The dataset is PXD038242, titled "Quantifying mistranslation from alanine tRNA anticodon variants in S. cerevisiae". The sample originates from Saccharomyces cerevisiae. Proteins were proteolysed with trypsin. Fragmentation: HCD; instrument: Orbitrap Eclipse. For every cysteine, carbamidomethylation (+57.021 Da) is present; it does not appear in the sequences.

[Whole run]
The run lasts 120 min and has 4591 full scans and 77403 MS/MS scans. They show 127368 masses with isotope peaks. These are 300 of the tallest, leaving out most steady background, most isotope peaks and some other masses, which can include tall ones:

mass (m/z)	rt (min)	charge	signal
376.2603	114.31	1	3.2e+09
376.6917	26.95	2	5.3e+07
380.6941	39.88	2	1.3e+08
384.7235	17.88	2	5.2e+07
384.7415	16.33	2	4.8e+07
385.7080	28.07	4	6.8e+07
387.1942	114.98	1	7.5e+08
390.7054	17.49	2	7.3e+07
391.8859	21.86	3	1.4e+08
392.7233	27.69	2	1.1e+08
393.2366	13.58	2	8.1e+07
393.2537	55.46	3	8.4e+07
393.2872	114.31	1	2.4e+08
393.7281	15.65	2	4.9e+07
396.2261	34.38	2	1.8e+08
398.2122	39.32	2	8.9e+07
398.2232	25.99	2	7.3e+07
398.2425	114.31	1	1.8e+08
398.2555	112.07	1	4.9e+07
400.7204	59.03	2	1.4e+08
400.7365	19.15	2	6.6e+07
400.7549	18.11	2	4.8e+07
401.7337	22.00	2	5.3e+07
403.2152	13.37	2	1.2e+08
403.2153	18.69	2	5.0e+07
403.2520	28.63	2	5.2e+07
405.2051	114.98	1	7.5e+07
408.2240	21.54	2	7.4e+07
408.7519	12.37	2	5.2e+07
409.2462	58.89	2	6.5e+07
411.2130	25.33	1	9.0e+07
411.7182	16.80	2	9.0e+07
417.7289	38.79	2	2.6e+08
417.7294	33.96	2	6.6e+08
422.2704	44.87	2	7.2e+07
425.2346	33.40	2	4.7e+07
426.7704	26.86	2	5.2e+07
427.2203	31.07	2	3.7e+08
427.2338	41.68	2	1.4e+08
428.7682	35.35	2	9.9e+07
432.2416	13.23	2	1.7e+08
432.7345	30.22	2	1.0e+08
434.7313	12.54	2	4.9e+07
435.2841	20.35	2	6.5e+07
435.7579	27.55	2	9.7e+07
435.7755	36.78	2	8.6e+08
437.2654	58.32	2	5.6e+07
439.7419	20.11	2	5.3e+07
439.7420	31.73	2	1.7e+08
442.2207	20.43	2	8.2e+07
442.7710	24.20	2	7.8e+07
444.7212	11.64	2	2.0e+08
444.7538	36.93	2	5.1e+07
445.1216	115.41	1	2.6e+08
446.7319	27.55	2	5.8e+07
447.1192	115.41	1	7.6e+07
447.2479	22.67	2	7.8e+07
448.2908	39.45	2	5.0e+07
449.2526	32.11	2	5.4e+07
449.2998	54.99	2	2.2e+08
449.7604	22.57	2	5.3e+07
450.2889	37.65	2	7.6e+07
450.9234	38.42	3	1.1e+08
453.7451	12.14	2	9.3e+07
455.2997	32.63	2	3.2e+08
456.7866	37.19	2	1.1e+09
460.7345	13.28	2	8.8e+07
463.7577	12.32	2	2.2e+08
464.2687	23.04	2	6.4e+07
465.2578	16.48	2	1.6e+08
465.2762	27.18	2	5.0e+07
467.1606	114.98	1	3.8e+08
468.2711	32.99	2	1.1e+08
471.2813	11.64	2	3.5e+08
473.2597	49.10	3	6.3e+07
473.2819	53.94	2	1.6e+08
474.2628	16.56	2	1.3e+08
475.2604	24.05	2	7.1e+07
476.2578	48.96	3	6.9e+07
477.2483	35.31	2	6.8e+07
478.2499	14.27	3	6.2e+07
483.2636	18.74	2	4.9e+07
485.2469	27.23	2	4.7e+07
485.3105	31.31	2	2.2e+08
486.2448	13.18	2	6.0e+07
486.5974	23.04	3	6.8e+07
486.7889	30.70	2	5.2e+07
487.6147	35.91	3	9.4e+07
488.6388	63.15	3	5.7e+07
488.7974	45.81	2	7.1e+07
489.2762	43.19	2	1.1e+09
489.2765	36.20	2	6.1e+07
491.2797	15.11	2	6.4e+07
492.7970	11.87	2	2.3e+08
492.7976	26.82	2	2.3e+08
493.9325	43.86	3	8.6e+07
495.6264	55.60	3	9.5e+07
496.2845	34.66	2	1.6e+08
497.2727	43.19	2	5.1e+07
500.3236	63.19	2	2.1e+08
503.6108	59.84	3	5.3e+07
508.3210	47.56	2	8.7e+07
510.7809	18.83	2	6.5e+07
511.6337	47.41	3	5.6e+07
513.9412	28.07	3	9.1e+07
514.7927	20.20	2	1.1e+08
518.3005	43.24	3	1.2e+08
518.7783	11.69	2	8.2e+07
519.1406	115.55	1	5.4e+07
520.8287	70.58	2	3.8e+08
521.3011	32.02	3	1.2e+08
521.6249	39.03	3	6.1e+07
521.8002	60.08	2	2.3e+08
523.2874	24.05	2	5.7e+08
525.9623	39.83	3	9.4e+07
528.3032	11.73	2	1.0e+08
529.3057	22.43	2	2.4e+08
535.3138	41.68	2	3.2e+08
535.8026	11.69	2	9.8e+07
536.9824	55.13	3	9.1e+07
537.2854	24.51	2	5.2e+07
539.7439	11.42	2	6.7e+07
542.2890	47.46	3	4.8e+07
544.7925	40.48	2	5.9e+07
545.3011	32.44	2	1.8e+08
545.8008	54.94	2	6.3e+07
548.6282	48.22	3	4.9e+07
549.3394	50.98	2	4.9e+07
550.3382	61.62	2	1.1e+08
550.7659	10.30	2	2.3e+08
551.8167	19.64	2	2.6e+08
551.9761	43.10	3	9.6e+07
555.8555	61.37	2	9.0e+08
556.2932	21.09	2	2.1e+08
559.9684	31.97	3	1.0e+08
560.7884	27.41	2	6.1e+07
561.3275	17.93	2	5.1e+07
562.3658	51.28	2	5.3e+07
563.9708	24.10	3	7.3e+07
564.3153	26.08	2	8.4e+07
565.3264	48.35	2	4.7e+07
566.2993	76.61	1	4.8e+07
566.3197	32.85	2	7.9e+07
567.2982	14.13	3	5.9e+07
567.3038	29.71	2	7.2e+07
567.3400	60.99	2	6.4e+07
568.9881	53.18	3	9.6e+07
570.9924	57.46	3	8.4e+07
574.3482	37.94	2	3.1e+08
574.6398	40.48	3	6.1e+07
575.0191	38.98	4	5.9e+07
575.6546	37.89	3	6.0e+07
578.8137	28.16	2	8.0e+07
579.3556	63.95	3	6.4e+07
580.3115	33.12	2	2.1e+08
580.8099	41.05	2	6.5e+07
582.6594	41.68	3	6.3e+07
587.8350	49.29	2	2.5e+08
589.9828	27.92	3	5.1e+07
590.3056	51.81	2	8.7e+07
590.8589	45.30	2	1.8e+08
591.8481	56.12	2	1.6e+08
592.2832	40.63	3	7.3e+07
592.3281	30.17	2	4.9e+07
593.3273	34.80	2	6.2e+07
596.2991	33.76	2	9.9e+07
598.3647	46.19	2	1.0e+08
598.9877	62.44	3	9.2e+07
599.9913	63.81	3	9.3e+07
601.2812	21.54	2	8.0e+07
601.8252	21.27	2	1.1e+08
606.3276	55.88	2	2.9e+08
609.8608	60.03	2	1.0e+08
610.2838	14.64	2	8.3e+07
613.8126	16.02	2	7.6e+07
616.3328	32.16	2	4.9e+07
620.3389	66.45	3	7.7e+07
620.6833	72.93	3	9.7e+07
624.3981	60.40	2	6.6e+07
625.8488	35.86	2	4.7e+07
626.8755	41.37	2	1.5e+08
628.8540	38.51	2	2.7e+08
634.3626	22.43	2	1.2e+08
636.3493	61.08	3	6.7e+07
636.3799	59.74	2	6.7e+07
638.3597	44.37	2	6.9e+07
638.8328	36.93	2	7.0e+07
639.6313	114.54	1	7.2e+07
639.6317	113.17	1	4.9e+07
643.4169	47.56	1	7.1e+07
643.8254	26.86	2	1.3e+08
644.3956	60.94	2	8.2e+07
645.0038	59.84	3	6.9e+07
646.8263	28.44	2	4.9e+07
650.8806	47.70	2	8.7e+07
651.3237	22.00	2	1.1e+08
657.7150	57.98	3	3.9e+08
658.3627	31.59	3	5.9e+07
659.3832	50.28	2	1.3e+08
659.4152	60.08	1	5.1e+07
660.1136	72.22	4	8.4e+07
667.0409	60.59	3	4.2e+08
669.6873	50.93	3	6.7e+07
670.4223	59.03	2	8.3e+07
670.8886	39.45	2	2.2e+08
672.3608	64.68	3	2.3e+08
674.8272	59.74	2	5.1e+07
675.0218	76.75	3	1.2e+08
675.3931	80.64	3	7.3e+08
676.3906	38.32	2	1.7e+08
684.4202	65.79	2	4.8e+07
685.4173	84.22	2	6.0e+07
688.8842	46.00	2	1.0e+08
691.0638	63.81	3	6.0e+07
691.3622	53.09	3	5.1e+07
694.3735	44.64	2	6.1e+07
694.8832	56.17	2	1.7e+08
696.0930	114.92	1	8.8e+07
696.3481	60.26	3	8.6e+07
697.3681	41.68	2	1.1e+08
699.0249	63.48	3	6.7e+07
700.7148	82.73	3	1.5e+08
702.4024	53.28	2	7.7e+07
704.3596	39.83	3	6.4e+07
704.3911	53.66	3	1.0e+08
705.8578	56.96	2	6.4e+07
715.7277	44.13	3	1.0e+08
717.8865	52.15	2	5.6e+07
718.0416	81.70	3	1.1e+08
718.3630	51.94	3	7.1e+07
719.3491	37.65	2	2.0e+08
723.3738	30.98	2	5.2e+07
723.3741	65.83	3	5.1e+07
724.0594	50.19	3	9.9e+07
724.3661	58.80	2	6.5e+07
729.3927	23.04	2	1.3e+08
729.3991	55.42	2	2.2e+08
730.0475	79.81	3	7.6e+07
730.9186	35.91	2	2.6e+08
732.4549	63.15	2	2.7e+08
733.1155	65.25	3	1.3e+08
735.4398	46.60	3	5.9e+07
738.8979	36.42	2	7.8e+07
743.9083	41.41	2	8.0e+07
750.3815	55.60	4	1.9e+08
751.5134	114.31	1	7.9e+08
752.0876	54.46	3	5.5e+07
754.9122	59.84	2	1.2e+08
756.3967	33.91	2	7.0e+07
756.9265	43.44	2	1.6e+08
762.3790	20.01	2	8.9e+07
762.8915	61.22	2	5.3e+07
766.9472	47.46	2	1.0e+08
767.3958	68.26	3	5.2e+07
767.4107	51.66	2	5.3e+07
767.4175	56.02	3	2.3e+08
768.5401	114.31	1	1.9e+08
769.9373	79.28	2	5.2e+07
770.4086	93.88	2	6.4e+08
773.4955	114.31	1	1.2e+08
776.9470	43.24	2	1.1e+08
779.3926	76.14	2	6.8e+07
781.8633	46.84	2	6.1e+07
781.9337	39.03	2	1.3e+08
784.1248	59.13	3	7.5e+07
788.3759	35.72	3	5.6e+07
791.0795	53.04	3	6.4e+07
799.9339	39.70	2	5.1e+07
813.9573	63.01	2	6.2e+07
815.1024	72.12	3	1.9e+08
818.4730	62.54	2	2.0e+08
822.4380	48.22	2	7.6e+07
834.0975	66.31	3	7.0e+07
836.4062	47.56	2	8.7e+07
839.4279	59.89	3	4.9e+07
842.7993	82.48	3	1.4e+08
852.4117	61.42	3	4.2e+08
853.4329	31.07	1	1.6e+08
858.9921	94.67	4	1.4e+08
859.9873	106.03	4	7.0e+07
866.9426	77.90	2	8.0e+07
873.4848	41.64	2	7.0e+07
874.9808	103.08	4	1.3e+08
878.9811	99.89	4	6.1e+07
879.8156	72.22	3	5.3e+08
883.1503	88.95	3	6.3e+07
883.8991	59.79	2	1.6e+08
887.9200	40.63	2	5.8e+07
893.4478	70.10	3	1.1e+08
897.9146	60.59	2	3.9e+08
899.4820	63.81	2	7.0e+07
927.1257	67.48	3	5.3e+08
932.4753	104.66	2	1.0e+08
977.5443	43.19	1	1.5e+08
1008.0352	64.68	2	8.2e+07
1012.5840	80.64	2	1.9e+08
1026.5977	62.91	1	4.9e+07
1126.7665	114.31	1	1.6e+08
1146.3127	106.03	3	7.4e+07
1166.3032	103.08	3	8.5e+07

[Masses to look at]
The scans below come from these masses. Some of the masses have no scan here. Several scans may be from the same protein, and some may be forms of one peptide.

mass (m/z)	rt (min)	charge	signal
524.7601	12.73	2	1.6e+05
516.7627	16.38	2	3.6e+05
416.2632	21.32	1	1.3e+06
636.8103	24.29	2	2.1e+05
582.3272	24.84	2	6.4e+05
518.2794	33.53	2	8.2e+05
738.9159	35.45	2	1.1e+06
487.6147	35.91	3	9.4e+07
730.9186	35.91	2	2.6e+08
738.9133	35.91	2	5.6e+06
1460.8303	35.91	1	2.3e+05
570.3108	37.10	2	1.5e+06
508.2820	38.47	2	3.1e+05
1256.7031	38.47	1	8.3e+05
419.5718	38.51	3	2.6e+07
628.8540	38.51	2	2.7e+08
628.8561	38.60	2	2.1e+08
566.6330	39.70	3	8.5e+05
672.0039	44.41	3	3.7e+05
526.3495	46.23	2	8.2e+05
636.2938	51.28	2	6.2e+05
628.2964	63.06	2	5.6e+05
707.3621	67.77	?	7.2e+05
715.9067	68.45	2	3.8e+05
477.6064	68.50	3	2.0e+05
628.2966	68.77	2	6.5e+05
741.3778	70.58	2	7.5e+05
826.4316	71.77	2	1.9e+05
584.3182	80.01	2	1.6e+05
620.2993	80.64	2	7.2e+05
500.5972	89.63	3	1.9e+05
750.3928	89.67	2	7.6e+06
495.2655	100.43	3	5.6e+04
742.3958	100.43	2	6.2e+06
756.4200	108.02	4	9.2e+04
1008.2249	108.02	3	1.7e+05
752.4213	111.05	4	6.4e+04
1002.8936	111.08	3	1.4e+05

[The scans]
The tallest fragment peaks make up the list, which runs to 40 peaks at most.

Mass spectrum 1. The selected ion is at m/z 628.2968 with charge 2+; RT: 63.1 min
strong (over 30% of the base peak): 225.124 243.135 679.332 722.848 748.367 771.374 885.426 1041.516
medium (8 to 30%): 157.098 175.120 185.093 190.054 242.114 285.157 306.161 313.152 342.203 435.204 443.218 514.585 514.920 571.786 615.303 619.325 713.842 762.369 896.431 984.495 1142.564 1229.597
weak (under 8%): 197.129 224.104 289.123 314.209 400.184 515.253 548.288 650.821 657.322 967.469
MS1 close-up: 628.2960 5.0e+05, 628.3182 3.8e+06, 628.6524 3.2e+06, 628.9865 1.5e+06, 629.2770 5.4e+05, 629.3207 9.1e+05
Suggested sequence: [Acetyl]-M[Oxidation]VAFTVDQMR
How sure: highly likely
Alternative assignments: nothing close
Assigned peaks: 175.120 [y1+], 306.161 [y2+], 896.431 [y7+], 967.469 [y8+], 190.054 [b1+], 289.123 [b2+], 225.124 [b2-CH4SO+]

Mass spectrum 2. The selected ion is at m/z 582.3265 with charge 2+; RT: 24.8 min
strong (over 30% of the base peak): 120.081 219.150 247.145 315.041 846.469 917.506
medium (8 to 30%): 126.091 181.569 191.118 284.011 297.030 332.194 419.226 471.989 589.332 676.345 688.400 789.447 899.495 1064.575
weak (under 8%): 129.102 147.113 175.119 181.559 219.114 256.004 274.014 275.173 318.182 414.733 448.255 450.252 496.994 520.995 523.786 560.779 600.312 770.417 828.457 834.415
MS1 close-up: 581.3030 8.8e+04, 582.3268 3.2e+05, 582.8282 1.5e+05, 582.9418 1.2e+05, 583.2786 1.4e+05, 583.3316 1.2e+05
Suggested sequence: VFAGTVK[Acetyl]SGQK
How sure: almost certain
Alternative assignments: nothing close
Assigned peaks: 147.113 [y1+], 275.173 [y2+], 332.194 [y3+], 419.226 [y4+], 589.332 [y5+], 688.400 [y6+], 789.447 [y7+], 846.469 [y8+], 917.506 [y9+], 1064.575 [y10+], 247.145 [b2+], 318.182 [b3+], 129.102 [y1-H2O+], 828.457 [y8-H2O+], 414.733 [y8-H2O++], 899.495 [y9-H2O+], 450.252 [y9-H2O++], 523.786 [y10-H2O++], 219.150 [a2+], 191.118 [int FA-CO], 219.114 [int FA], 120.081 [imm(F)], 126.091 [imm(K(ac)-NH3)]

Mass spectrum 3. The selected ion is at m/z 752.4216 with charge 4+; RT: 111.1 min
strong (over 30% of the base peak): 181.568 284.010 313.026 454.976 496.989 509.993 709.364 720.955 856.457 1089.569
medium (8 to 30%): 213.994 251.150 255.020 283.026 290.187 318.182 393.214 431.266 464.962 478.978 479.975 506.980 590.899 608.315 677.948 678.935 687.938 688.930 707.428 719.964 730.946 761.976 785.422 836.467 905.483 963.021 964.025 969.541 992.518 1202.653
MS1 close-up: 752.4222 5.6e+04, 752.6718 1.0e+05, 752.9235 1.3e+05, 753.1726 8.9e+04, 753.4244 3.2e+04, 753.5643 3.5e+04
Suggested sequence: K[Acetyl]FLPAADALLEMIVLHLPSPVTAQAYR
How sure: highly likely
Alternative assignments: nothing close
Assigned peaks: 608.315 [y5+], 709.364 [y6+], 905.483 [y8+], 992.518 [y9+], 1089.569 [y10+], 1202.653 [y11+], 963.021 [y17++], 318.182 [b2+], 431.266 [b3+], 785.422 [b7+], 393.214 [b7++], 856.457 [b8+], 969.541 [b9+], 290.187 [a2+]

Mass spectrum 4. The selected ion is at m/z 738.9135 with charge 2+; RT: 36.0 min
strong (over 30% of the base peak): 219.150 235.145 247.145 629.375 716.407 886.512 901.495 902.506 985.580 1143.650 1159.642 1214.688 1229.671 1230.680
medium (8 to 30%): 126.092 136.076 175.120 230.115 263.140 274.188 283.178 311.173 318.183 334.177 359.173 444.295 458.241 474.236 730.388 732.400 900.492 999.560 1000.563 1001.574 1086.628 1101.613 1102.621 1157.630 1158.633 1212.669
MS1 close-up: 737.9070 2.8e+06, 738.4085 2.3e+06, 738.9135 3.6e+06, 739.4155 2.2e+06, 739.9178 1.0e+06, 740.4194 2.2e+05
Against scan 2, the neutral mass is about 313.17 Da heavier. Shared peaks include that scan's b2+ and b3+. Shifted by that mass: scan 2's y5+ to 902.506 (y7+ here), y6+ to 1001.574 (y8+ here), y7+ to 1102.621 (y9+ here), y8+ to 1159.642 (y10+ here), y9+ to 1230.680 (y11+ here).
Suggested sequence: VFAGTVKSGQK[Succinyl]VR
How sure: about even
Alternative assignments: VFAGTVK[Succinyl]SGQKVR - less likely
Assigned peaks for the leading candidate: 175.120 [y1+], 274.188 [y2+], 902.506 [y7+], 1001.574 [y8+], 1102.621 [y9+], 1159.642 [y10+], 1230.680 [y11+], 247.145 [b2+], 318.183 [b3+], 1212.669 [y11-H2O+], 458.241 [b5-H2O+], 219.150 [a2+], 230.115 [int AGT]

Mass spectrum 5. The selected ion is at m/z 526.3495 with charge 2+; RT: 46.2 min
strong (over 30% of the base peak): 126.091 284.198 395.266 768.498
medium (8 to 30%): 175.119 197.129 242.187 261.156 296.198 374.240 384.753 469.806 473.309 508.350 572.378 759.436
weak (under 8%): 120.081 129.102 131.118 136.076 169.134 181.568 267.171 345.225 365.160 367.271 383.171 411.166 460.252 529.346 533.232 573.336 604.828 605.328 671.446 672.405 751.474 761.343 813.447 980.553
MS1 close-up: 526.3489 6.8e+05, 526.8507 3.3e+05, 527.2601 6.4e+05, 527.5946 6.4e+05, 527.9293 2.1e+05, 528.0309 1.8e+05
Suggested sequence: IK[Acetyl]PVVVINK
How sure: almost certain
Alternative assignments: nothing close
Assigned peaks: 261.156 [y2+], 374.240 [y3+], 473.309 [y4+], 572.378 [y5+], 671.446 [y6+], 768.498 [y7+], 384.753 [y7++], 469.806 [y8++], 284.198 [b2+], 129.102 [y1-H2O+], 751.474 [y7-NH3+], 267.171 [b2-NH3+], 169.134 [int PV-CO], 197.129 [int PV], 296.198 [int PVV], 395.266 [int PVVV], 508.350 [int PVVVI], 126.091 [imm(K(ac)-NH3)]

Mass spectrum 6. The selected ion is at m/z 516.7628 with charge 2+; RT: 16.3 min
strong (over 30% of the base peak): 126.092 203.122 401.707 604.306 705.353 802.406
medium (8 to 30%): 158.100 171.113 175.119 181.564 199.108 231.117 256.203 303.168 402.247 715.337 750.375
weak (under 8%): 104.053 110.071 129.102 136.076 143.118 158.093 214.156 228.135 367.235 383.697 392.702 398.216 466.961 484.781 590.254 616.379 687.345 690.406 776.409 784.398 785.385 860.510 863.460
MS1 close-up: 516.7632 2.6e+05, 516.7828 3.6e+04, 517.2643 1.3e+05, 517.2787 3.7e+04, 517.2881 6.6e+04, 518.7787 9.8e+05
Suggested sequence: MVPTSDK[Acetyl]GR
How sure: almost certain
Alternative assignments: nothing close
Assigned peaks: 175.119 [y1+], 402.247 [y3+], 604.306 [y5+], 705.353 [y6+], 802.406 [y7+], 401.707 [y7++], 231.117 [b2+], 158.093 [y1-NH3+], 687.345 [y6-H2O+], 784.398 [y7-H2O+], 785.385 [y7-NH3+], 392.702 [y7-H2O++], 203.122 [a2+], 171.113 [int PT-CO], 199.108 [int PT], 228.135 [int K[Acetyl]G], 104.053 [imm(M)], 126.092 [imm(K(ac)-NH3)], 143.118 [imm(K(ac))]

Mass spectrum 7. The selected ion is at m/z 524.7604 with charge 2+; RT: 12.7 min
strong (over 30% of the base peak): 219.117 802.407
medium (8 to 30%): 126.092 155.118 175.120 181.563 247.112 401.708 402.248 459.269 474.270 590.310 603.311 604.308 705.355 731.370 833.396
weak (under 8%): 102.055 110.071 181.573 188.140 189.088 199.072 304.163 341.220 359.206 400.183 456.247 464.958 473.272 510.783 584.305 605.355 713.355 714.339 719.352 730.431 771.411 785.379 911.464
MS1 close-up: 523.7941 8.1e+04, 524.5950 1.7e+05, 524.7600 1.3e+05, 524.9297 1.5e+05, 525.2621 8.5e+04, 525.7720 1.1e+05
Compared with scan 6, the neutral mass is about 16.00 Da heavier. Recurring here: scan 6's y1+, y3+, y5+, y6+, y7+ and y7++. Moved by the same mass: that scan's b2+ to 247.112.
Suggested sequence: M[Oxidation]VPTSDK[Acetyl]GR
How sure: almost certain
Alternative assignments: nothing close
Assigned peaks: 175.120 [y1+], 402.248 [y3+], 604.308 [y5+], 705.355 [y6+], 802.407 [y7+], 401.708 [y7++], 247.112 [b2+], 785.379 [y7-NH3+], 219.117 [a2+], 189.088 [int TS], 126.092 [imm(K(ac)-NH3)]

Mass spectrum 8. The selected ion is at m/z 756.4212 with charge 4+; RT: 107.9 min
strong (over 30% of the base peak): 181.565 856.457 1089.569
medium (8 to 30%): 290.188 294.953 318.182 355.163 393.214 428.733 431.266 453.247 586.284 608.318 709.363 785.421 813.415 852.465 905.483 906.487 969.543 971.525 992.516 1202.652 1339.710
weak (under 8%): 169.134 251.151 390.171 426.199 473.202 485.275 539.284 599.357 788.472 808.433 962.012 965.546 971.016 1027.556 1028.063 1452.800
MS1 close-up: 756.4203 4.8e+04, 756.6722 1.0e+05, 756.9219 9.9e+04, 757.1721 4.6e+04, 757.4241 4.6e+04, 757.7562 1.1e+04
Against scan 3, this peptide measures about 16.00 Da heavier. Recurring here: scan 3's b8+, b9+, y5+, y6+, y8+, y9+, y10+ and y11+. Moved by the same mass, divided by the ion's charge: that scan's y17++ to 971.016.
Suggested sequence: K[Acetyl]FLPAADALLEM[Oxidation]IVLHLPSPVTAQAYR
How sure: highly likely
Alternative assignments: [Acetyl]-KFLPAADALLEM[Oxidation]IVLHLPSPVTAQAYR - less likely
Assigned peaks for the leading candidate: 608.318 [y5+], 709.363 [y6+], 808.433 [y7+], 905.483 [y8+], 453.247 [y8++], 992.516 [y9+], 1089.569 [y10+], 1202.652 [y11+], 1339.710 [y12+], 1452.800 [y13+], 971.016 [y17++], 1027.556 [y18++], 318.182 [b2+], 431.266 [b3+], 599.357 [b5+], 785.421 [b7+], 393.214 [b7++], 856.457 [b8+], 428.733 [b8++], 969.543 [b9+], 485.275 [b9++], 962.012 [y17-H2O++], 290.188 [a2+], 251.151 [int LH], 355.163 [int PAAD], 390.171 [int LEM[Oxidation]], 426.199 [int PAADA], 539.284 [int PAADAL], 906.487 [y8+ isotope], 971.525 [y17++ isotope], 1028.063 [y18++ isotope]

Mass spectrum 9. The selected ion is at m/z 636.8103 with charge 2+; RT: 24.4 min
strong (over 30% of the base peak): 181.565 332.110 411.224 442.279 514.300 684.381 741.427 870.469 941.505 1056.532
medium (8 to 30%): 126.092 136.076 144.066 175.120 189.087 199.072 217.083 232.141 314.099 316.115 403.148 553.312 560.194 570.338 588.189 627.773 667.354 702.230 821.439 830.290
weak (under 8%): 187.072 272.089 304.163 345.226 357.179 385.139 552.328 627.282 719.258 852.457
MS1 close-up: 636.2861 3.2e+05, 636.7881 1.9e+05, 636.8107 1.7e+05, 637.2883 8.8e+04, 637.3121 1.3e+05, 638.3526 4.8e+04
Suggested sequence: DTDAEGK[Acetyl]PLER
How sure: almost certain
Alternative assignments: nothing close
Assigned peaks: 175.120 [y1+], 304.163 [y2+], 514.300 [y4+], 741.427 [y6+], 870.469 [y7+], 941.505 [y8+], 1056.532 [y9+], 217.083 [b2+], 332.110 [b3+], 403.148 [b4+], 852.457 [y7-H2O+], 199.072 [b2-H2O+], 314.099 [b3-H2O+], 385.139 [b4-H2O+], 189.087 [a2+], 187.072 [int DA], 316.115 [int DAE], 357.179 [int EGK[Acetyl]], 126.092 [imm(K(ac)-NH3)]

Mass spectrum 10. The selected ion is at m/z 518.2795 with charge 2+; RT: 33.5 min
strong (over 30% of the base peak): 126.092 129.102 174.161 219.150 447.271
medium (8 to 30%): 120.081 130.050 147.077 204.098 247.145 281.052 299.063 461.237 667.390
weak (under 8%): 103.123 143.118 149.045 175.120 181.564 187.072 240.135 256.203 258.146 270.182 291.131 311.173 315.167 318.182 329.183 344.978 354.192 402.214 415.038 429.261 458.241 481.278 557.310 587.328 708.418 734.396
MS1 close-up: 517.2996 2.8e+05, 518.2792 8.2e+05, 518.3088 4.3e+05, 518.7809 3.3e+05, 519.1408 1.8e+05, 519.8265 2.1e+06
Against scan 2, this peptide measures about 128.09 Da lighter. Shared peaks include that scan's b2+ and b3+. Shifted by that mass: scan 2's y2+ to 147.077 (y1+ here), y3+ to 204.098 (y2+ here), y4+ to 291.131 (y3+ here), y5+ to 461.237 (y4+ here).
Suggested sequence: VFAGTVK[Acetyl]SGQ
How sure: almost certain
Alternative assignments: nothing close
Assigned peaks: 147.077 [y1+], 204.098 [y2+], 291.131 [y3+], 461.237 [y4+], 247.145 [b2+], 318.182 [b3+], 130.050 [y1-NH3+], 187.072 [y2-NH3+], 458.241 [b5-H2O+], 557.310 [b6-H2O+], 219.150 [a2+], 240.135 [int GTV-H2O], 258.146 [int GTV], 315.167 [int K[Acetyl]SG], 329.183 [int AGTV], 120.081 [imm(F)], 126.092 [imm(K(ac)-NH3)], 143.118 [imm(K(ac))]

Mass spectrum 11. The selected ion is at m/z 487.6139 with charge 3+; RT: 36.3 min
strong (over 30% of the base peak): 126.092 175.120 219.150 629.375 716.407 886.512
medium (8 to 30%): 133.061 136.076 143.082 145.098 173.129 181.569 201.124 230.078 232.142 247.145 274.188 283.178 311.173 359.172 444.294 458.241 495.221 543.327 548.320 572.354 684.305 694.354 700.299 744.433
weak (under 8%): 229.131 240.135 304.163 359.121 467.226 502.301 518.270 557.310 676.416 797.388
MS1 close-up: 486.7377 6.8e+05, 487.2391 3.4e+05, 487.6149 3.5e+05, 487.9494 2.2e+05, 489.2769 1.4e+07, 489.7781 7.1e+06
Against scan 2, this peptide measures about 297.18 Da heavier. The peaks in common include that scan's b2+. Moved by the same mass: that scan's y1+ to 444.294 (y3+ here), y2+ to 572.354 (y4+ here), y3+ to 629.375 (y5+ here), y4+ to 716.407 (y6+ here), y5+ to 886.512 (y7+ here).
Suggested sequence: VFAGTVK[Acetyl]SGQK[Acetyl]VR
How sure: highly likely
Alternative assignments: nothing close
Assigned peaks: 175.120 [y1+], 274.188 [y2+], 444.294 [y3+], 572.354 [y4+], 629.375 [y5+], 716.407 [y6+], 886.512 [y7+], 247.145 [b2+], 458.241 [b5-H2O+], 557.310 [b6-H2O+], 219.150 [a2+], 173.129 [int TV-CO], 201.124 [int TV], 126.092 [imm(K(ac)-NH3)]

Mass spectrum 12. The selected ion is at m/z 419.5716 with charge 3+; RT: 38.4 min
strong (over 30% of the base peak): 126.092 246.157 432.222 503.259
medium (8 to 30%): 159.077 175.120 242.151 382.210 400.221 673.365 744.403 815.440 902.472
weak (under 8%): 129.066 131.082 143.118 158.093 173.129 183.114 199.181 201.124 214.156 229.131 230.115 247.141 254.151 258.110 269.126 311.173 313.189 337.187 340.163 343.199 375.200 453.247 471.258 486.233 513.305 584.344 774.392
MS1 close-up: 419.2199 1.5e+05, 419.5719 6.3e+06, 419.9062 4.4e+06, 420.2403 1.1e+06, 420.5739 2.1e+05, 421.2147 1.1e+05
Suggested sequence: AGIISAAK[Acetyl]AGEAR
How sure: almost certain
Alternative assignments: nothing close
Assigned peaks: 175.120 [y1+], 246.157 [y2+], 375.200 [y3+], 432.222 [y4+], 503.259 [y5+], 673.365 [y6+], 337.187 [y6++], 744.403 [y7+], 815.440 [y8+], 902.472 [y9+], 129.066 [b2+], 242.151 [b3+], 513.305 [b6+], 584.344 [b7+], 158.093 [y1-NH3+], 229.131 [y2-NH3+], 486.233 [y5-NH3+], 214.156 [a3+], 131.082 [int SA-CO], 159.077 [int SA], 173.129 [int IS-CO], 183.114 [int IS-H2O], 201.124 [int IS], 230.115 [int SAA], 258.110 [int AGE], 313.189 [int AAK[Acetyl]], 343.199 [int ISAA], 400.221 [int SAAK[Acetyl]], 126.092 [imm(K(ac)-NH3)], 143.118 [imm(K(ac))]

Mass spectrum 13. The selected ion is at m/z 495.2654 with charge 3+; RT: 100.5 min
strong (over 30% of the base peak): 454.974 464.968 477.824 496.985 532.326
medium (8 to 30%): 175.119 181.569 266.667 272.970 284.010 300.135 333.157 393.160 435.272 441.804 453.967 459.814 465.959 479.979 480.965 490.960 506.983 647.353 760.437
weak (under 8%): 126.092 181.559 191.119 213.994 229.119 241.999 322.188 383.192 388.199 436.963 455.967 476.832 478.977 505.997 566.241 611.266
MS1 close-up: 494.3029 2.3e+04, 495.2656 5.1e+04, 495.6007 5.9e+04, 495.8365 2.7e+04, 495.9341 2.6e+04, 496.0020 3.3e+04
Suggested sequence: AFNMFILDPIFR
How sure: almost certain
Alternative assignments: nothing close
Assigned peaks: 175.119 [y1+], 322.188 [y2+], 435.272 [y3+], 532.326 [y4+], 266.667 [y4++], 647.353 [y5+], 760.437 [y6+], 333.157 [b3+], 611.266 [b5+], 191.119 [a2+], 393.160 [int FNM]

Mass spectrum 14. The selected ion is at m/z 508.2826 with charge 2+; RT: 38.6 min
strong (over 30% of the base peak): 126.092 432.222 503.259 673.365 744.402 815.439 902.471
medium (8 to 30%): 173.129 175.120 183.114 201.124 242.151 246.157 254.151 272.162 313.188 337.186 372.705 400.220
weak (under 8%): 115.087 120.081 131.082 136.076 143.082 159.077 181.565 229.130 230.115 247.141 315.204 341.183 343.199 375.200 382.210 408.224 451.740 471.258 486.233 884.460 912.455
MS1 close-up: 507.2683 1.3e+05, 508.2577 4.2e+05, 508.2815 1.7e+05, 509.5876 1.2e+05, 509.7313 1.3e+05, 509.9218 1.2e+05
Compared with scan 12, this peptide measures about 241.14 Da lighter. Shared peaks include scan 12's y3+, y4+, y5+, y6+, y6++, y7+, y8+ and y9+. Shifted by that mass: that scan's b6+ to 272.162 (b3+ here), b7+ to 343.199 (b4+ here).
Suggested sequence: ISAAK[Acetyl]AGEAR
How sure: almost certain
Alternative assignments: nothing close
Assigned peaks: 175.120 [y1+], 246.157 [y2+], 375.200 [y3+], 432.222 [y4+], 503.259 [y5+], 673.365 [y6+], 337.186 [y6++], 744.402 [y7+], 372.705 [y7++], 815.439 [y8+], 408.224 [y8++], 902.471 [y9+], 451.740 [y9++], 201.124 [b2+], 272.162 [b3+], 343.199 [b4+], 229.130 [y2-NH3+], 486.233 [y5-NH3+], 884.460 [y9-H2O+], 183.114 [b2-H2O+], 254.151 [b3-H2O+], 173.129 [a2+], 315.204 [a4+], 115.087 [int AA-CO], 131.082 [int SA-CO], 143.082 [int AA], 159.077 [int SA], 230.115 [int SAA], 242.151 [int AK[Acetyl]], 313.188 [int AAK[Acetyl]], 400.220 [int SAAK[Acetyl]], 126.092 [imm(K(ac)-NH3)]

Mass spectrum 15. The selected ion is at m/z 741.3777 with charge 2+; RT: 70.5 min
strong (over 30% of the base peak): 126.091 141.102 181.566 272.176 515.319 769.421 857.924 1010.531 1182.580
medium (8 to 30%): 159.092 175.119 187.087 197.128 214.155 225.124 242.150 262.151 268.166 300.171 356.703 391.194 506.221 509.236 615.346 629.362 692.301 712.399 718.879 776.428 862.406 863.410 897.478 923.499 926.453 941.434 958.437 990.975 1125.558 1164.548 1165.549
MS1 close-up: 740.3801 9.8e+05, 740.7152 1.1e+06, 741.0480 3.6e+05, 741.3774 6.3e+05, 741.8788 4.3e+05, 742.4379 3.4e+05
Suggested sequence: LWGDSFFNPK[Acetyl]TK
How sure: more likely than not
Alternative assignments: LWGDSFFNPKTK[Acetyl] - less likely
Assigned peaks for the leading candidate: 515.319 [y4+], 629.362 [y5+], 776.428 [y6+], 923.499 [y7+], 1010.531 [y8+], 1125.558 [y9+], 1182.580 [y10+], 300.171 [b2+], 1165.549 [y10-NH3+], 272.176 [a2+], 268.166 [int PK[Acetyl]], 126.091 [imm(K(ac)-NH3)], 159.092 [imm(W)]

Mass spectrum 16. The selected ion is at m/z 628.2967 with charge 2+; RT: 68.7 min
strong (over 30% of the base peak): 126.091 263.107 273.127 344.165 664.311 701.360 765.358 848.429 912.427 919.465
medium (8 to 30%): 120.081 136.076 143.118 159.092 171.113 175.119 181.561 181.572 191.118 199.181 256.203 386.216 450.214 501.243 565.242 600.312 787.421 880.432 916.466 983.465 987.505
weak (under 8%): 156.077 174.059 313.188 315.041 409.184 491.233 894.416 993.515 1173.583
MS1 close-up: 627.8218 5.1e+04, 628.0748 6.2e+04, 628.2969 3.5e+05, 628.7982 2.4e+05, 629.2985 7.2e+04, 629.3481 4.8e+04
Suggested sequence: [Acetyl]-MVAFTVDQM[Oxidation]R
How sure: almost certain
Alternative assignments: nothing close
Assigned peaks: 175.119 [y1+], 450.214 [y3+], 565.242 [y4+], 664.311 [y5+], 765.358 [y6+], 912.427 [y7+], 983.465 [y8+], 174.059 [b1+], 273.127 [b2+], 344.165 [b3+], 491.233 [b4+], 386.216 [y3-CH4SO+], 501.243 [y4-CH4SO+], 600.312 [y5-CH4SO+], 701.360 [y6-CH4SO+], 848.429 [y7-CH4SO+], 894.416 [y7-H2O+], 919.465 [y8-CH4SO+], 143.118 [int VA-CO], 171.113 [int VA], 120.081 [imm(F)]

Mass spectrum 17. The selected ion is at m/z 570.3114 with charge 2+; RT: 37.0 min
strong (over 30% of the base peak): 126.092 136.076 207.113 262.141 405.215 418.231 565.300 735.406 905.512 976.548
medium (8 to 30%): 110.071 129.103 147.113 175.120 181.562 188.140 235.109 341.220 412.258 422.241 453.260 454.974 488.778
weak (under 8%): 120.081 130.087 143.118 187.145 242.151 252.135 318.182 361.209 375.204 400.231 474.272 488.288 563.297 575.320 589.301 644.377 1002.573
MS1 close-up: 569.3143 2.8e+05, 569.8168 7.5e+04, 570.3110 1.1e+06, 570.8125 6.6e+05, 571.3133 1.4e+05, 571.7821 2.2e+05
Suggested sequence: YAK[Acetyl]K[Acetyl]FGVDK
How sure: highly likely
Alternative assignments: nothing close
Assigned peaks: 147.113 [y1+], 262.141 [y2+], 361.209 [y3+], 418.231 [y4+], 565.300 [y5+], 735.406 [y6+], 905.512 [y7+], 453.260 [y7++], 976.548 [y8+], 488.778 [y8++], 235.109 [b2+], 405.215 [b3+], 575.320 [b4+], 129.103 [y1-H2O+], 130.087 [y1-NH3+], 207.113 [a2+], 242.151 [int AK[Acetyl]], 318.182 [int K[Acetyl]F], 341.220 [int K[Acetyl]K[Acetyl]], 375.204 [int K[Acetyl]FG], 412.258 [int AK[Acetyl]K[Acetyl]], 474.272 [int K[Acetyl]FGV], 488.288 [int K[Acetyl]K[Acetyl]F], 120.081 [imm(F)], 126.092 [imm(K(ac)-NH3)], 136.076 [imm(Y)], 143.118 [imm(K(ac))]

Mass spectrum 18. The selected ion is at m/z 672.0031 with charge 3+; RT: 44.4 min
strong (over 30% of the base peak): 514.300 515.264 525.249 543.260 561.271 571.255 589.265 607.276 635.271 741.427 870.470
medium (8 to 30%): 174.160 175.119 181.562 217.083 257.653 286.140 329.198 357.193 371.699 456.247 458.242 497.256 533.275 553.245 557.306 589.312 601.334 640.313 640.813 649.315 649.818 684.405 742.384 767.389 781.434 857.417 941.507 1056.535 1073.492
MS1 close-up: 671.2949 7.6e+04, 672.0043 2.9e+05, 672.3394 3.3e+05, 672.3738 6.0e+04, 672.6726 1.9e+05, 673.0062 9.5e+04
Compared with scan 9, this peptide measures about 741.38 Da heavier. Shared peaks include that scan's y1+, y4+, y6+, y7+, y8+ and y9+. Moved by the same mass: scan 9's b3+ to 1073.492 (b8+ here).
Suggested sequence: K[Acetyl]WTNK[Acetyl]DTDAEGK[Acetyl]PLER
How sure: highly likely
Alternative assignments: nothing close
Assigned peaks: 175.119 [y1+], 514.300 [y4+], 257.653 [y4++], 684.405 [y5+], 741.427 [y6+], 870.470 [y7+], 941.507 [y8+], 1056.535 [y9+], 357.193 [b2+], 458.242 [b3+], 742.384 [b5+], 371.699 [b5++], 857.417 [b6+], 1073.492 [b8+], 329.198 [a2+]

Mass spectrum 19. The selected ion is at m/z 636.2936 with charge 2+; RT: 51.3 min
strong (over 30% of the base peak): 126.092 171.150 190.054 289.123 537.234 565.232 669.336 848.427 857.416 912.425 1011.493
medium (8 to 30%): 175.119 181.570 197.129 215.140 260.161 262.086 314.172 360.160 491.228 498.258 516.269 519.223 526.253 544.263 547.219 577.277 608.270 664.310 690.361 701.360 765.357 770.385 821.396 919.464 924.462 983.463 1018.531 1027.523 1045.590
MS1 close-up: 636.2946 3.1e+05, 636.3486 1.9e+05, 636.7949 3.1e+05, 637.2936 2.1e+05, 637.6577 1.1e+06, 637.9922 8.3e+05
Compared with scan 1, this peptide measures about 15.99 Da heavier. Shared peaks include scan 1's b1+, b2+ and y1+. Moved by the same mass: that scan's y7+ to 912.425, y8+ to 983.463.
Suggested sequence: [Acetyl]-M[Oxidation]VAFTVDQM[Oxidation]R
How sure: almost certain
Alternative assignments: nothing close
Assigned peaks: 175.119 [y1+], 664.310 [y5+], 765.357 [y6+], 912.425 [y7+], 983.463 [y8+], 190.054 [b1+], 289.123 [b2+], 360.160 [b3+], 608.270 [b5+], 701.360 [y6-CH4SO+], 848.427 [y7-CH4SO+], 919.464 [y8-CH4SO+], 1018.531 [y9-CH4SO+]

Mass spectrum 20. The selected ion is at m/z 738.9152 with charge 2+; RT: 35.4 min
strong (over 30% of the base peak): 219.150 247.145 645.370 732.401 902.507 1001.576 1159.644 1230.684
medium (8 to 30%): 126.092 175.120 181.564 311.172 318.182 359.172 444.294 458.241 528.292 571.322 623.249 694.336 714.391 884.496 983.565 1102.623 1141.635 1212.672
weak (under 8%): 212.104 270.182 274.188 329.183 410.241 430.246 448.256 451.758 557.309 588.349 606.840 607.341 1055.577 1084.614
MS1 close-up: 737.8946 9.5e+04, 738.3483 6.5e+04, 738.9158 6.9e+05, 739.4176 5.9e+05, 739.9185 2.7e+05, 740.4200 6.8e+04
Compared with scan 11, this peptide measures about 16.00 Da heavier. Shared peaks include that scan's b2+, y1+ and y2+. Shifted by that mass: scan 11's y7+ to 902.507.
Suggested sequence: VFAGTVKSGQK[Succinyl]VR
How sure: more likely than not
Alternative assignments: VFAGTVK[Succinyl]SGQKVR - less likely
Assigned peaks for the leading candidate: 175.120 [y1+], 274.188 [y2+], 902.507 [y7+], 451.758 [y7++], 1001.576 [y8+], 1102.623 [y9+], 1159.644 [y10+], 1230.684 [y11+], 247.145 [b2+], 318.182 [b3+], 884.496 [y7-H2O+], 983.565 [y8-H2O+], 1084.614 [y9-H2O+], 1141.635 [y10-H2O+], 571.322 [y10-H2O++], 1212.672 [y11-H2O+], 606.840 [y11-H2O++], 458.241 [b5-H2O+], 557.309 [b6-H2O+], 219.150 [a2+], 329.183 [int AGTV], 607.341 [y11-H2O++ isotope]

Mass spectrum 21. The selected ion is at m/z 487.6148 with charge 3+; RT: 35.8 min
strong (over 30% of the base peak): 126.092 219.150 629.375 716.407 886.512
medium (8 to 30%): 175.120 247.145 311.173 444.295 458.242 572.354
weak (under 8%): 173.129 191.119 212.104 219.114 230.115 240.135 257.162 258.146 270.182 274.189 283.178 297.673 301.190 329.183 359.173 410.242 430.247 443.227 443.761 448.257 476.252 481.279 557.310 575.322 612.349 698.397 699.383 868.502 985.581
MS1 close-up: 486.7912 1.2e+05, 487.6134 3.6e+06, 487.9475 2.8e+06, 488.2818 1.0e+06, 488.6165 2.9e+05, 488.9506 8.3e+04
Same precursor as scan 11. Shared peaks include that scan's b2+, y1+, y2+, y3+, y4+, y5+, y6+ and y7+.
Suggested sequence: VFAGTVK[Acetyl]SGQK[Acetyl]VR
How sure: highly likely
Alternative assignments: nothing close
Assigned peaks: 175.120 [y1+], 274.189 [y2+], 444.295 [y3+], 572.354 [y4+], 629.375 [y5+], 716.407 [y6+], 886.512 [y7+], 443.761 [y7++], 985.581 [y8+], 247.145 [b2+], 476.252 [b5+], 575.322 [b6+], 257.162 [y2-NH3+], 612.349 [y5-NH3+], 698.397 [y6-H2O+], 699.383 [y6-NH3+], 868.502 [y7-H2O+], 458.242 [b5-H2O+], 557.310 [b6-H2O+], 219.150 [a2+], 448.257 [a5+], 191.119 [int FA-CO], 212.104 [int AGT-H2O], 219.114 [int FA], 230.115 [int AGT], 240.135 [int K[Acetyl]S-H2O], 258.146 [int K[Acetyl]S], 270.182 [int VK[Acetyl]], 329.183 [int AGTV], 443.227 [int K[Acetyl]SGQ], 126.092 [imm(K(ac)-NH3)]

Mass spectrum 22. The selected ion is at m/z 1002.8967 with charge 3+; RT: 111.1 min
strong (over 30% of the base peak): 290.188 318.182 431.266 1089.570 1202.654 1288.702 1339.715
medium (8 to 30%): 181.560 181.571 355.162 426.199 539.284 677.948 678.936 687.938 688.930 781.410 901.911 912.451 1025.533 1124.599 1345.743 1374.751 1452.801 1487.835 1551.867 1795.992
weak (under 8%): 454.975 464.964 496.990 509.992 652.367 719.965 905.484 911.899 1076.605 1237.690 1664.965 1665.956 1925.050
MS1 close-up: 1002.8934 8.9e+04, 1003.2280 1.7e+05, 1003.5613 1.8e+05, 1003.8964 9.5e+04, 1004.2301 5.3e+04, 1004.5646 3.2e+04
Same neutral mass as scan 3, at another charge and at about the same time. The peaks in common include scan 3's b2+, b3+, y8+, y10+ and y11+.
Suggested sequence: K[Acetyl]FLPAADALLEMIVLHLPSPVTAQAYR
How sure: highly likely
Alternative assignments: nothing close
Assigned peaks: 905.484 [y8+], 1089.570 [y10+], 1202.654 [y11+], 1339.715 [y12+], 1452.801 [y13+], 1551.867 [y14+], 1664.965 [y15+], 1795.992 [y16+], 1925.050 [y17+], 1288.702 [y24++], 318.182 [b2+], 431.266 [b3+], 290.188 [a2+], 355.162 [int PAAD], 426.199 [int PAADA], 539.284 [int PAADAL], 1665.956 [y15+ isotope]

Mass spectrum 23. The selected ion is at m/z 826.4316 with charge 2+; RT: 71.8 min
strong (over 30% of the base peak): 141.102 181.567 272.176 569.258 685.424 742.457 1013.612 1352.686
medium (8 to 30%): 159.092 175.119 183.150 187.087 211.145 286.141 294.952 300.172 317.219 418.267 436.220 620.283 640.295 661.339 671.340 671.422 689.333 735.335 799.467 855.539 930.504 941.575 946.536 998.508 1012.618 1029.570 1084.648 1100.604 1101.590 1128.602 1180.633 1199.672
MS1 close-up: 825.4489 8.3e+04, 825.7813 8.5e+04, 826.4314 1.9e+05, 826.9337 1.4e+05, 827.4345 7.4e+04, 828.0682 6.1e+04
Suggested sequence: LWGDSFFNPK[Acetyl]TK[Acetyl]K
How sure: more likely than not
Alternative assignments: LWGDSFFNPK[Acetyl]TKK[Acetyl] - less likely
Assigned peaks for the leading candidate: 317.219 [y2+], 418.267 [y3+], 685.424 [y5+], 799.467 [y6+], 946.536 [y7+], 1180.633 [y9+], 1352.686 [y11+], 300.172 [b2+], 272.176 [a2+], 159.092 [imm(W)]

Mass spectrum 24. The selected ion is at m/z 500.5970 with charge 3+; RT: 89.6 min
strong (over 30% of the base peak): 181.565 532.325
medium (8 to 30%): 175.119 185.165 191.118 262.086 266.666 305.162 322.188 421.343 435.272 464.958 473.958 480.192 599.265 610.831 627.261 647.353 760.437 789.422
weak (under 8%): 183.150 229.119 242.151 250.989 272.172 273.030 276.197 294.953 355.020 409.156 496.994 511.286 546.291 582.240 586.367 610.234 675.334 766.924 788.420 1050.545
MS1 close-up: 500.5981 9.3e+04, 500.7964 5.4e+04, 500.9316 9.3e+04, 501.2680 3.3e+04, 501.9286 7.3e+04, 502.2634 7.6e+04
Relative to scan 13, this peptide measures about 15.99 Da heavier. Shared peaks include scan 13's y1+, y2+, y3+, y4+, y4++, y5+ and y6+. Moved by the same mass: scan 13's b5+ to 627.261.
Suggested sequence: AFNM[Oxidation]FILDPIFR
How sure: almost certain
Alternative assignments: nothing close
Assigned peaks: 175.119 [y1+], 322.188 [y2+], 435.272 [y3+], 532.325 [y4+], 266.666 [y4++], 647.353 [y5+], 760.437 [y6+], 480.192 [b4+], 627.261 [b5+], 610.234 [b5-NH3+], 191.118 [a2+], 305.162 [a3+], 599.265 [a5+], 229.119 [int LD], 262.086 [int NM[Oxidation]], 409.156 [int FNM[Oxidation]]

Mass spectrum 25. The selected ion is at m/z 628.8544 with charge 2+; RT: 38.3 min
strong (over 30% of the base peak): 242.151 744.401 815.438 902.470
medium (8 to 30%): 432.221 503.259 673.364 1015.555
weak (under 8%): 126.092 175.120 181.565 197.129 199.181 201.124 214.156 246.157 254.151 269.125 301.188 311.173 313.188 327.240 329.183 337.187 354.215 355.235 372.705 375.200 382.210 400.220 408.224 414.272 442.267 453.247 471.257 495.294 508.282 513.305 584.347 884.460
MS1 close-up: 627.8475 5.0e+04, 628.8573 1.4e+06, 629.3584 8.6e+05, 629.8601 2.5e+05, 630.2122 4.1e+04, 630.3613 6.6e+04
Same neutral mass as scan 12, at another charge and at about the same time. Shared peaks include that scan's y3+, y4+, y5+, y6+, y6++, y7+, y8+ and y9+.
Suggested sequence: AGIISAAK[Acetyl]AGEAR
How sure: almost certain
Alternative assignments: nothing close
Assigned peaks: 175.120 [y1+], 246.157 [y2+], 375.200 [y3+], 432.221 [y4+], 503.259 [y5+], 673.364 [y6+], 337.187 [y6++], 744.401 [y7+], 372.705 [y7++], 815.438 [y8+], 408.224 [y8++], 902.470 [y9+], 1015.555 [y10+], 508.282 [y10++], 242.151 [b3+], 355.235 [b4+], 442.267 [b5+], 513.305 [b6+], 584.347 [b7+], 884.460 [y9-H2O+], 495.294 [b6-H2O+], 214.156 [a3+], 327.240 [a4+], 414.272 [a5+], 201.124 [int IS], 313.188 [int AAK[Acetyl]], 400.220 [int SAAK[Acetyl]], 126.092 [imm(K(ac)-NH3)]

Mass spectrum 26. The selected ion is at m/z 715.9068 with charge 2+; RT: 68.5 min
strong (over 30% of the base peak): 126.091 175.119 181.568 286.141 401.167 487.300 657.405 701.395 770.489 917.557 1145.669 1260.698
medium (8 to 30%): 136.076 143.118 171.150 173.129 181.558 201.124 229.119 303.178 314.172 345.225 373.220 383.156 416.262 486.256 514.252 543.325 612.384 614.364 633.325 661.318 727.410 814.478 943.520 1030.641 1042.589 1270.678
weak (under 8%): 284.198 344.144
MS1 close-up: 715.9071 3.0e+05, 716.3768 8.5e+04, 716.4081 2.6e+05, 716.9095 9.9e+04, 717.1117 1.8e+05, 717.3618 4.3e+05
Suggested sequence: K[Acetyl]DDLFIK[Acetyl]AIQR
How sure: highly likely
Alternative assignments: nothing close
Assigned peaks: 175.119 [y1+], 303.178 [y2+], 416.262 [y3+], 487.300 [y4+], 657.405 [y5+], 770.489 [y6+], 917.557 [y7+], 1030.641 [y8+], 1145.669 [y9+], 1260.698 [y10+], 286.141 [b2+], 401.167 [b3+], 514.252 [b4+], 661.318 [b5+], 383.156 [b3-H2O+], 143.118 [a1+], 486.256 [a4+], 633.325 [a5+], 201.124 [int DL-CO], 229.119 [int DL], 284.198 [int IK[Acetyl]], 344.144 [int DDL], 126.091 [imm(K(ac)-NH3)]

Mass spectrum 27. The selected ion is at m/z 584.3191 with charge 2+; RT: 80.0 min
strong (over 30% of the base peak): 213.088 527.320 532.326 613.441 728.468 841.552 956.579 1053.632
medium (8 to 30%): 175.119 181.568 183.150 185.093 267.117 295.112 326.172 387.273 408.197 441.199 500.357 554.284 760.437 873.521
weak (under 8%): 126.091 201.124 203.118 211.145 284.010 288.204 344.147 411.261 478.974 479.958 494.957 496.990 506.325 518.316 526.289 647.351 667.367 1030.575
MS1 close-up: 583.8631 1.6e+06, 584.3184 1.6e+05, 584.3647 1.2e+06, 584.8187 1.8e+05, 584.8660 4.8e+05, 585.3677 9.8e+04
Against scan 24, this peptide measures about 332.15 Da lighter. Recurring here: scan 24's y1+, y4+, y5+ and y6+. Shifted by that mass: scan 24's b5+ to 295.112 (b2+ here).
Suggested sequence: M[Oxidation]FILDPIFR
How sure: more likely than not
Alternative assignments: nothing close
Assigned peaks: 175.119 [y1+], 532.326 [y4+], 647.351 [y5+], 760.437 [y6+], 873.521 [y7+], 295.112 [b2+], 408.197 [b3+], 267.117 [a2+]

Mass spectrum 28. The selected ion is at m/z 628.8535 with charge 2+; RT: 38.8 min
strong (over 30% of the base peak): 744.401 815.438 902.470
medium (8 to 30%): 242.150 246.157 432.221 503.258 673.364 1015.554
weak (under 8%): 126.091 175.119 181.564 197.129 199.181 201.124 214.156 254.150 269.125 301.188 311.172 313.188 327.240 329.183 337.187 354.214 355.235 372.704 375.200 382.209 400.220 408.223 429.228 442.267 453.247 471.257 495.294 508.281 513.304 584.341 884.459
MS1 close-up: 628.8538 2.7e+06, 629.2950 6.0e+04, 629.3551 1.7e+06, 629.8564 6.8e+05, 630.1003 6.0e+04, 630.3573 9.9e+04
Same neutral mass as scan 12, in a different charge state and at about the same time. Shared peaks include that scan's y3+, y4+, y5+, y6+, y6++, y7+, y8+ and y9+.
Suggested sequence: AGIISAAK[Acetyl]AGEAR
How sure: almost certain
Alternative assignments: nothing close
Assigned peaks: 175.119 [y1+], 246.157 [y2+], 375.200 [y3+], 432.221 [y4+], 503.258 [y5+], 673.364 [y6+], 337.187 [y6++], 744.401 [y7+], 372.704 [y7++], 815.438 [y8+], 408.223 [y8++], 902.470 [y9+], 1015.554 [y10+], 508.281 [y10++], 242.150 [b3+], 355.235 [b4+], 442.267 [b5+], 513.304 [b6+], 584.341 [b7+], 884.459 [y9-H2O+], 495.294 [b6-H2O+], 214.156 [a3+], 327.240 [a4+], 201.124 [int IS], 313.188 [int AAK[Acetyl]], 400.220 [int SAAK[Acetyl]], 126.091 [imm(K(ac)-NH3)]

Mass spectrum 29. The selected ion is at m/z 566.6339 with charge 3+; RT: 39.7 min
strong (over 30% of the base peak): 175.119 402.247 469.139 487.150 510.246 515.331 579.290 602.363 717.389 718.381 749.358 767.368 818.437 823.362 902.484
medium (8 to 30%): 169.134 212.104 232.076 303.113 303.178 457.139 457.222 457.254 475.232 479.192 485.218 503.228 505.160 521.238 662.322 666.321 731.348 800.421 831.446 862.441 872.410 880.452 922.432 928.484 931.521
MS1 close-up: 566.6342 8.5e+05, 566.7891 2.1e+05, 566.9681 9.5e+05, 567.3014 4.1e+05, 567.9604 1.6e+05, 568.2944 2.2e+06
Suggested sequence: VDHGK[Acetyl]STLTDSLVQR
How sure: almost certain
Alternative assignments: nothing close
Assigned peaks: 175.119 [y1+], 303.178 [y2+], 402.247 [y3+], 515.331 [y4+], 602.363 [y5+], 717.389 [y6+], 818.437 [y7+], 931.521 [y8+], 579.290 [b5+], 666.321 [b6+], 767.368 [b7+], 880.452 [b8+], 800.421 [y7-H2O+], 749.358 [b7-H2O+], 862.441 [b8-H2O+]

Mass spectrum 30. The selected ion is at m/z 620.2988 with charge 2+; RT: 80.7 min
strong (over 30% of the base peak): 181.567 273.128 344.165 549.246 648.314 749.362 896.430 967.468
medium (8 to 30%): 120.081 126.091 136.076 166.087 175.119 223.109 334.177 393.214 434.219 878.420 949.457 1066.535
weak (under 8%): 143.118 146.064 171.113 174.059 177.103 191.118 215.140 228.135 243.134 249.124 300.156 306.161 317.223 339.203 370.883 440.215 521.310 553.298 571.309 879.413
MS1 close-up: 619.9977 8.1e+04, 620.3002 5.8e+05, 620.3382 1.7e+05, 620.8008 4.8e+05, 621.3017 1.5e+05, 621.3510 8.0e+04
Against scan 16, the neutral mass is about 16.00 Da lighter. Recurring here: scan 16's b1+, b2+, b3+ and y1+. Shifted by that mass: scan 16's y3+ to 434.219, y4+ to 549.246, y5+ to 648.314, y6+ to 749.362, y7+ to 896.430.
Suggested sequence: [Acetyl]-MVAFTVDQMR
How sure: almost certain
Alternative assignments: nothing close
Assigned peaks: 175.119 [y1+], 306.161 [y2+], 434.219 [y3+], 549.246 [y4+], 648.314 [y5+], 749.362 [y6+], 896.430 [y7+], 967.468 [y8+], 1066.535 [y9+], 174.059 [b1+], 273.128 [b2+], 344.165 [b3+], 878.420 [y7-H2O+], 879.413 [y7-NH3+], 949.457 [y8-H2O+], 146.064 [a1+], 143.118 [int VA-CO], 171.113 [int VA], 249.124 [int FT], 120.081 [imm(F)]

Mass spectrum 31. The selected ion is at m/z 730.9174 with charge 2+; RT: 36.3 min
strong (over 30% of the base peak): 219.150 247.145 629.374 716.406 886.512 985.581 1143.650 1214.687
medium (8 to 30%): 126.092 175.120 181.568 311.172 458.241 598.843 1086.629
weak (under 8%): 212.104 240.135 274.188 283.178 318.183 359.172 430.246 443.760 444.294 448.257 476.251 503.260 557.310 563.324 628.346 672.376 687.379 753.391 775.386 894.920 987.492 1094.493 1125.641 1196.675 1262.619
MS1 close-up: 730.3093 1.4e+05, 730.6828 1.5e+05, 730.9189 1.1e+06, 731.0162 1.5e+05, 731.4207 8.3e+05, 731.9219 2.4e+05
Same neutral mass as scan 11, in a different charge state and at about the same time. The peaks in common include scan 11's b2+, y1+, y2+, y3+, y5+, y6+ and y7+.
Suggested sequence: VFAGTVK[Acetyl]SGQK[Acetyl]VR
How sure: highly likely
Alternative assignments: nothing close
Assigned peaks: 175.120 [y1+], 274.188 [y2+], 444.294 [y3+], 629.374 [y5+], 716.406 [y6+], 886.512 [y7+], 443.760 [y7++], 985.581 [y8+], 1086.629 [y9+], 1143.650 [y10+], 1214.687 [y11+], 247.145 [b2+], 318.183 [b3+], 476.251 [b5+], 1125.641 [y10-H2O+], 563.324 [y10-H2O++], 1196.675 [y11-H2O+], 598.843 [y11-H2O++], 672.376 [y12-H2O++], 458.241 [b5-H2O+], 557.310 [b6-H2O+], 219.150 [a2+], 448.257 [a5+], 126.092 [imm(K(ac)-NH3)]

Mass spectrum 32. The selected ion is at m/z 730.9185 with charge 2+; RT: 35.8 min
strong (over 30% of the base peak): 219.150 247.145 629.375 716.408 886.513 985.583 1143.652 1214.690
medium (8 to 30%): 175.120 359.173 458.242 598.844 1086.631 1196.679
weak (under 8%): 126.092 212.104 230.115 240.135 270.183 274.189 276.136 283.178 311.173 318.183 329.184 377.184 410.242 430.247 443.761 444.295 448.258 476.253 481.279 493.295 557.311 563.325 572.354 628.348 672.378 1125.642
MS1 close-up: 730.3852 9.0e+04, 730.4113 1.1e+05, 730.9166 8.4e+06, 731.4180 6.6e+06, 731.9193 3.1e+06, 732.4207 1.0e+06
The same neutral mass as scan 21, in a different charge state and at about the same time. Shared peaks include that scan's y2+, y3+, y4+, y5+, y6+, y7+, y7++ and y8+.
Suggested sequence: VFAGTVK[Acetyl]SGQK[Acetyl]VR
How sure: highly likely
Alternative assignments: nothing close
Assigned peaks: 175.120 [y1+], 274.189 [y2+], 444.295 [y3+], 572.354 [y4+], 629.375 [y5+], 716.408 [y6+], 886.513 [y7+], 443.761 [y7++], 985.583 [y8+], 493.295 [y8++], 1086.631 [y9+], 1143.652 [y10+], 1214.690 [y11+], 247.145 [b2+], 318.183 [b3+], 476.253 [b5+], 1125.642 [y10-H2O+], 563.325 [y10-H2O++], 1196.679 [y11-H2O+], 598.844 [y11-H2O++], 672.378 [y12-H2O++], 458.242 [b5-H2O+], 557.311 [b6-H2O+], 219.150 [a2+], 448.258 [a5+], 212.104 [int AGT-H2O], 230.115 [int AGT], 270.183 [int VK[Acetyl]], 276.136 [int FAG], 329.184 [int AGTV], 377.184 [int FAGT], 126.092 [imm(K(ac)-NH3)]

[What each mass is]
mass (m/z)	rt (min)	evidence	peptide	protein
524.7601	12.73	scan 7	M[Oxidation]VPTSDK[Acetyl]GR	EFT1
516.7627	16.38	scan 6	MVPTSDK[Acetyl]GR	EFT1
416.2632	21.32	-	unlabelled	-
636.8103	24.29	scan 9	DTDAEGK[Acetyl]PLER	EFT1
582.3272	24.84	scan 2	VFAGTVK[Acetyl]SGQK	EFT1
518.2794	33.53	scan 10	VFAGTVK[Acetyl]SGQ	EFT1
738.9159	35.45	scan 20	VFAGTVKSGQK[Succinyl]VR (site uncertain)	EFT1
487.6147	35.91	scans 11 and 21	VFAGTVK[Acetyl]SGQK[Acetyl]VR	EFT1
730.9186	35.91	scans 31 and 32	VFAGTVK[Acetyl]SGQK[Acetyl]VR	EFT1
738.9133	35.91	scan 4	VFAGTVKSGQK[Succinyl]VR (site uncertain)	EFT1
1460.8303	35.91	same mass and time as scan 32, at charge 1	VFAGTVK[Acetyl]SGQK[Acetyl]VR	EFT1
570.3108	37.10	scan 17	YAK[Acetyl]K[Acetyl]FGVDK	EFT1
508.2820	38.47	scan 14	ISAAK[Acetyl]AGEAR	EFT1
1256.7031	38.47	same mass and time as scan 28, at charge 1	AGIISAAK[Acetyl]AGEAR	EFT1
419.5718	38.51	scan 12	AGIISAAK[Acetyl]AGEAR	EFT1
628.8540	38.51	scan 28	AGIISAAK[Acetyl]AGEAR	EFT1
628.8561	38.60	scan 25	AGIISAAK[Acetyl]AGEAR	EFT1
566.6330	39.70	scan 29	VDHGK[Acetyl]STLTDSLVQR	EFT1
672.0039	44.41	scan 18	K[Acetyl]WTNK[Acetyl]DTDAEGK[Acetyl]PLER	EFT1
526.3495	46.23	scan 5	IK[Acetyl]PVVVINK	EFT1
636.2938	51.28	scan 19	[Acetyl]-M[Oxidation]VAFTVDQM[Oxidation]R	EFT1
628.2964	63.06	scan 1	[Acetyl]-M[Oxidation]VAFTVDQMR	EFT1
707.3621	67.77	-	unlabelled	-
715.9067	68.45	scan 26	K[Acetyl]DDLFIK[Acetyl]AIQR	EFT1
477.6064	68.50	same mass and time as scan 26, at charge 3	K[Acetyl]DDLFIK[Acetyl]AIQR	EFT1
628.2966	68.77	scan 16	[Acetyl]-MVAFTVDQM[Oxidation]R	EFT1
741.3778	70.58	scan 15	LWGDSFFNPK[Acetyl]TK (site uncertain)	EFT1
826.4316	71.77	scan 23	LWGDSFFNPK[Acetyl]TK[Acetyl]K (site uncertain)	EFT1
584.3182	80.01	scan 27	M[Oxidation]FILDPIFR (uncertain)	EFT1, if the peptide is right
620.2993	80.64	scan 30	[Acetyl]-MVAFTVDQMR	EFT1
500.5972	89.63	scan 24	AFNM[Oxidation]FILDPIFR	EFT1
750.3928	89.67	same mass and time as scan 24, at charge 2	AFNM[Oxidation]FILDPIFR	EFT1
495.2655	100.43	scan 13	AFNMFILDPIFR	EFT1
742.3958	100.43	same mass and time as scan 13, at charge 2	AFNMFILDPIFR	EFT1
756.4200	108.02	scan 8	K[Acetyl]FLPAADALLEM[Oxidation]IVLHLPSPVTAQAYR (site uncertain)	EFT1
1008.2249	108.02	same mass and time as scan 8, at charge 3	K[Acetyl]FLPAADALLEM[Oxidation]IVLHLPSPVTAQAYR (site uncertain)	EFT1
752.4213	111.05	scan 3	K[Acetyl]FLPAADALLEMIVLHLPSPVTAQAYR	EFT1
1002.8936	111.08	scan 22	K[Acetyl]FLPAADALLEMIVLHLPSPVTAQAYR	EFT1

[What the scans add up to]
- Scans 1, 2, 3, 4, 5, 6, 7, 8, 9, 10, 11, 12, 13, 14, 15, 16, 17, 18, 19, 20, 21, 22, 23, 24, 25, 26, 28, 29, 30, 31 and 32: 17 peptides of Elongation factor 2 (EFT1, P32324). These scans cover residues 1-10, 28-55, 151-159, 229-237, 244-283, 326-352, 385-393, 400-412 and 423-433 of its 842 residues. Scan 27 may belong here too.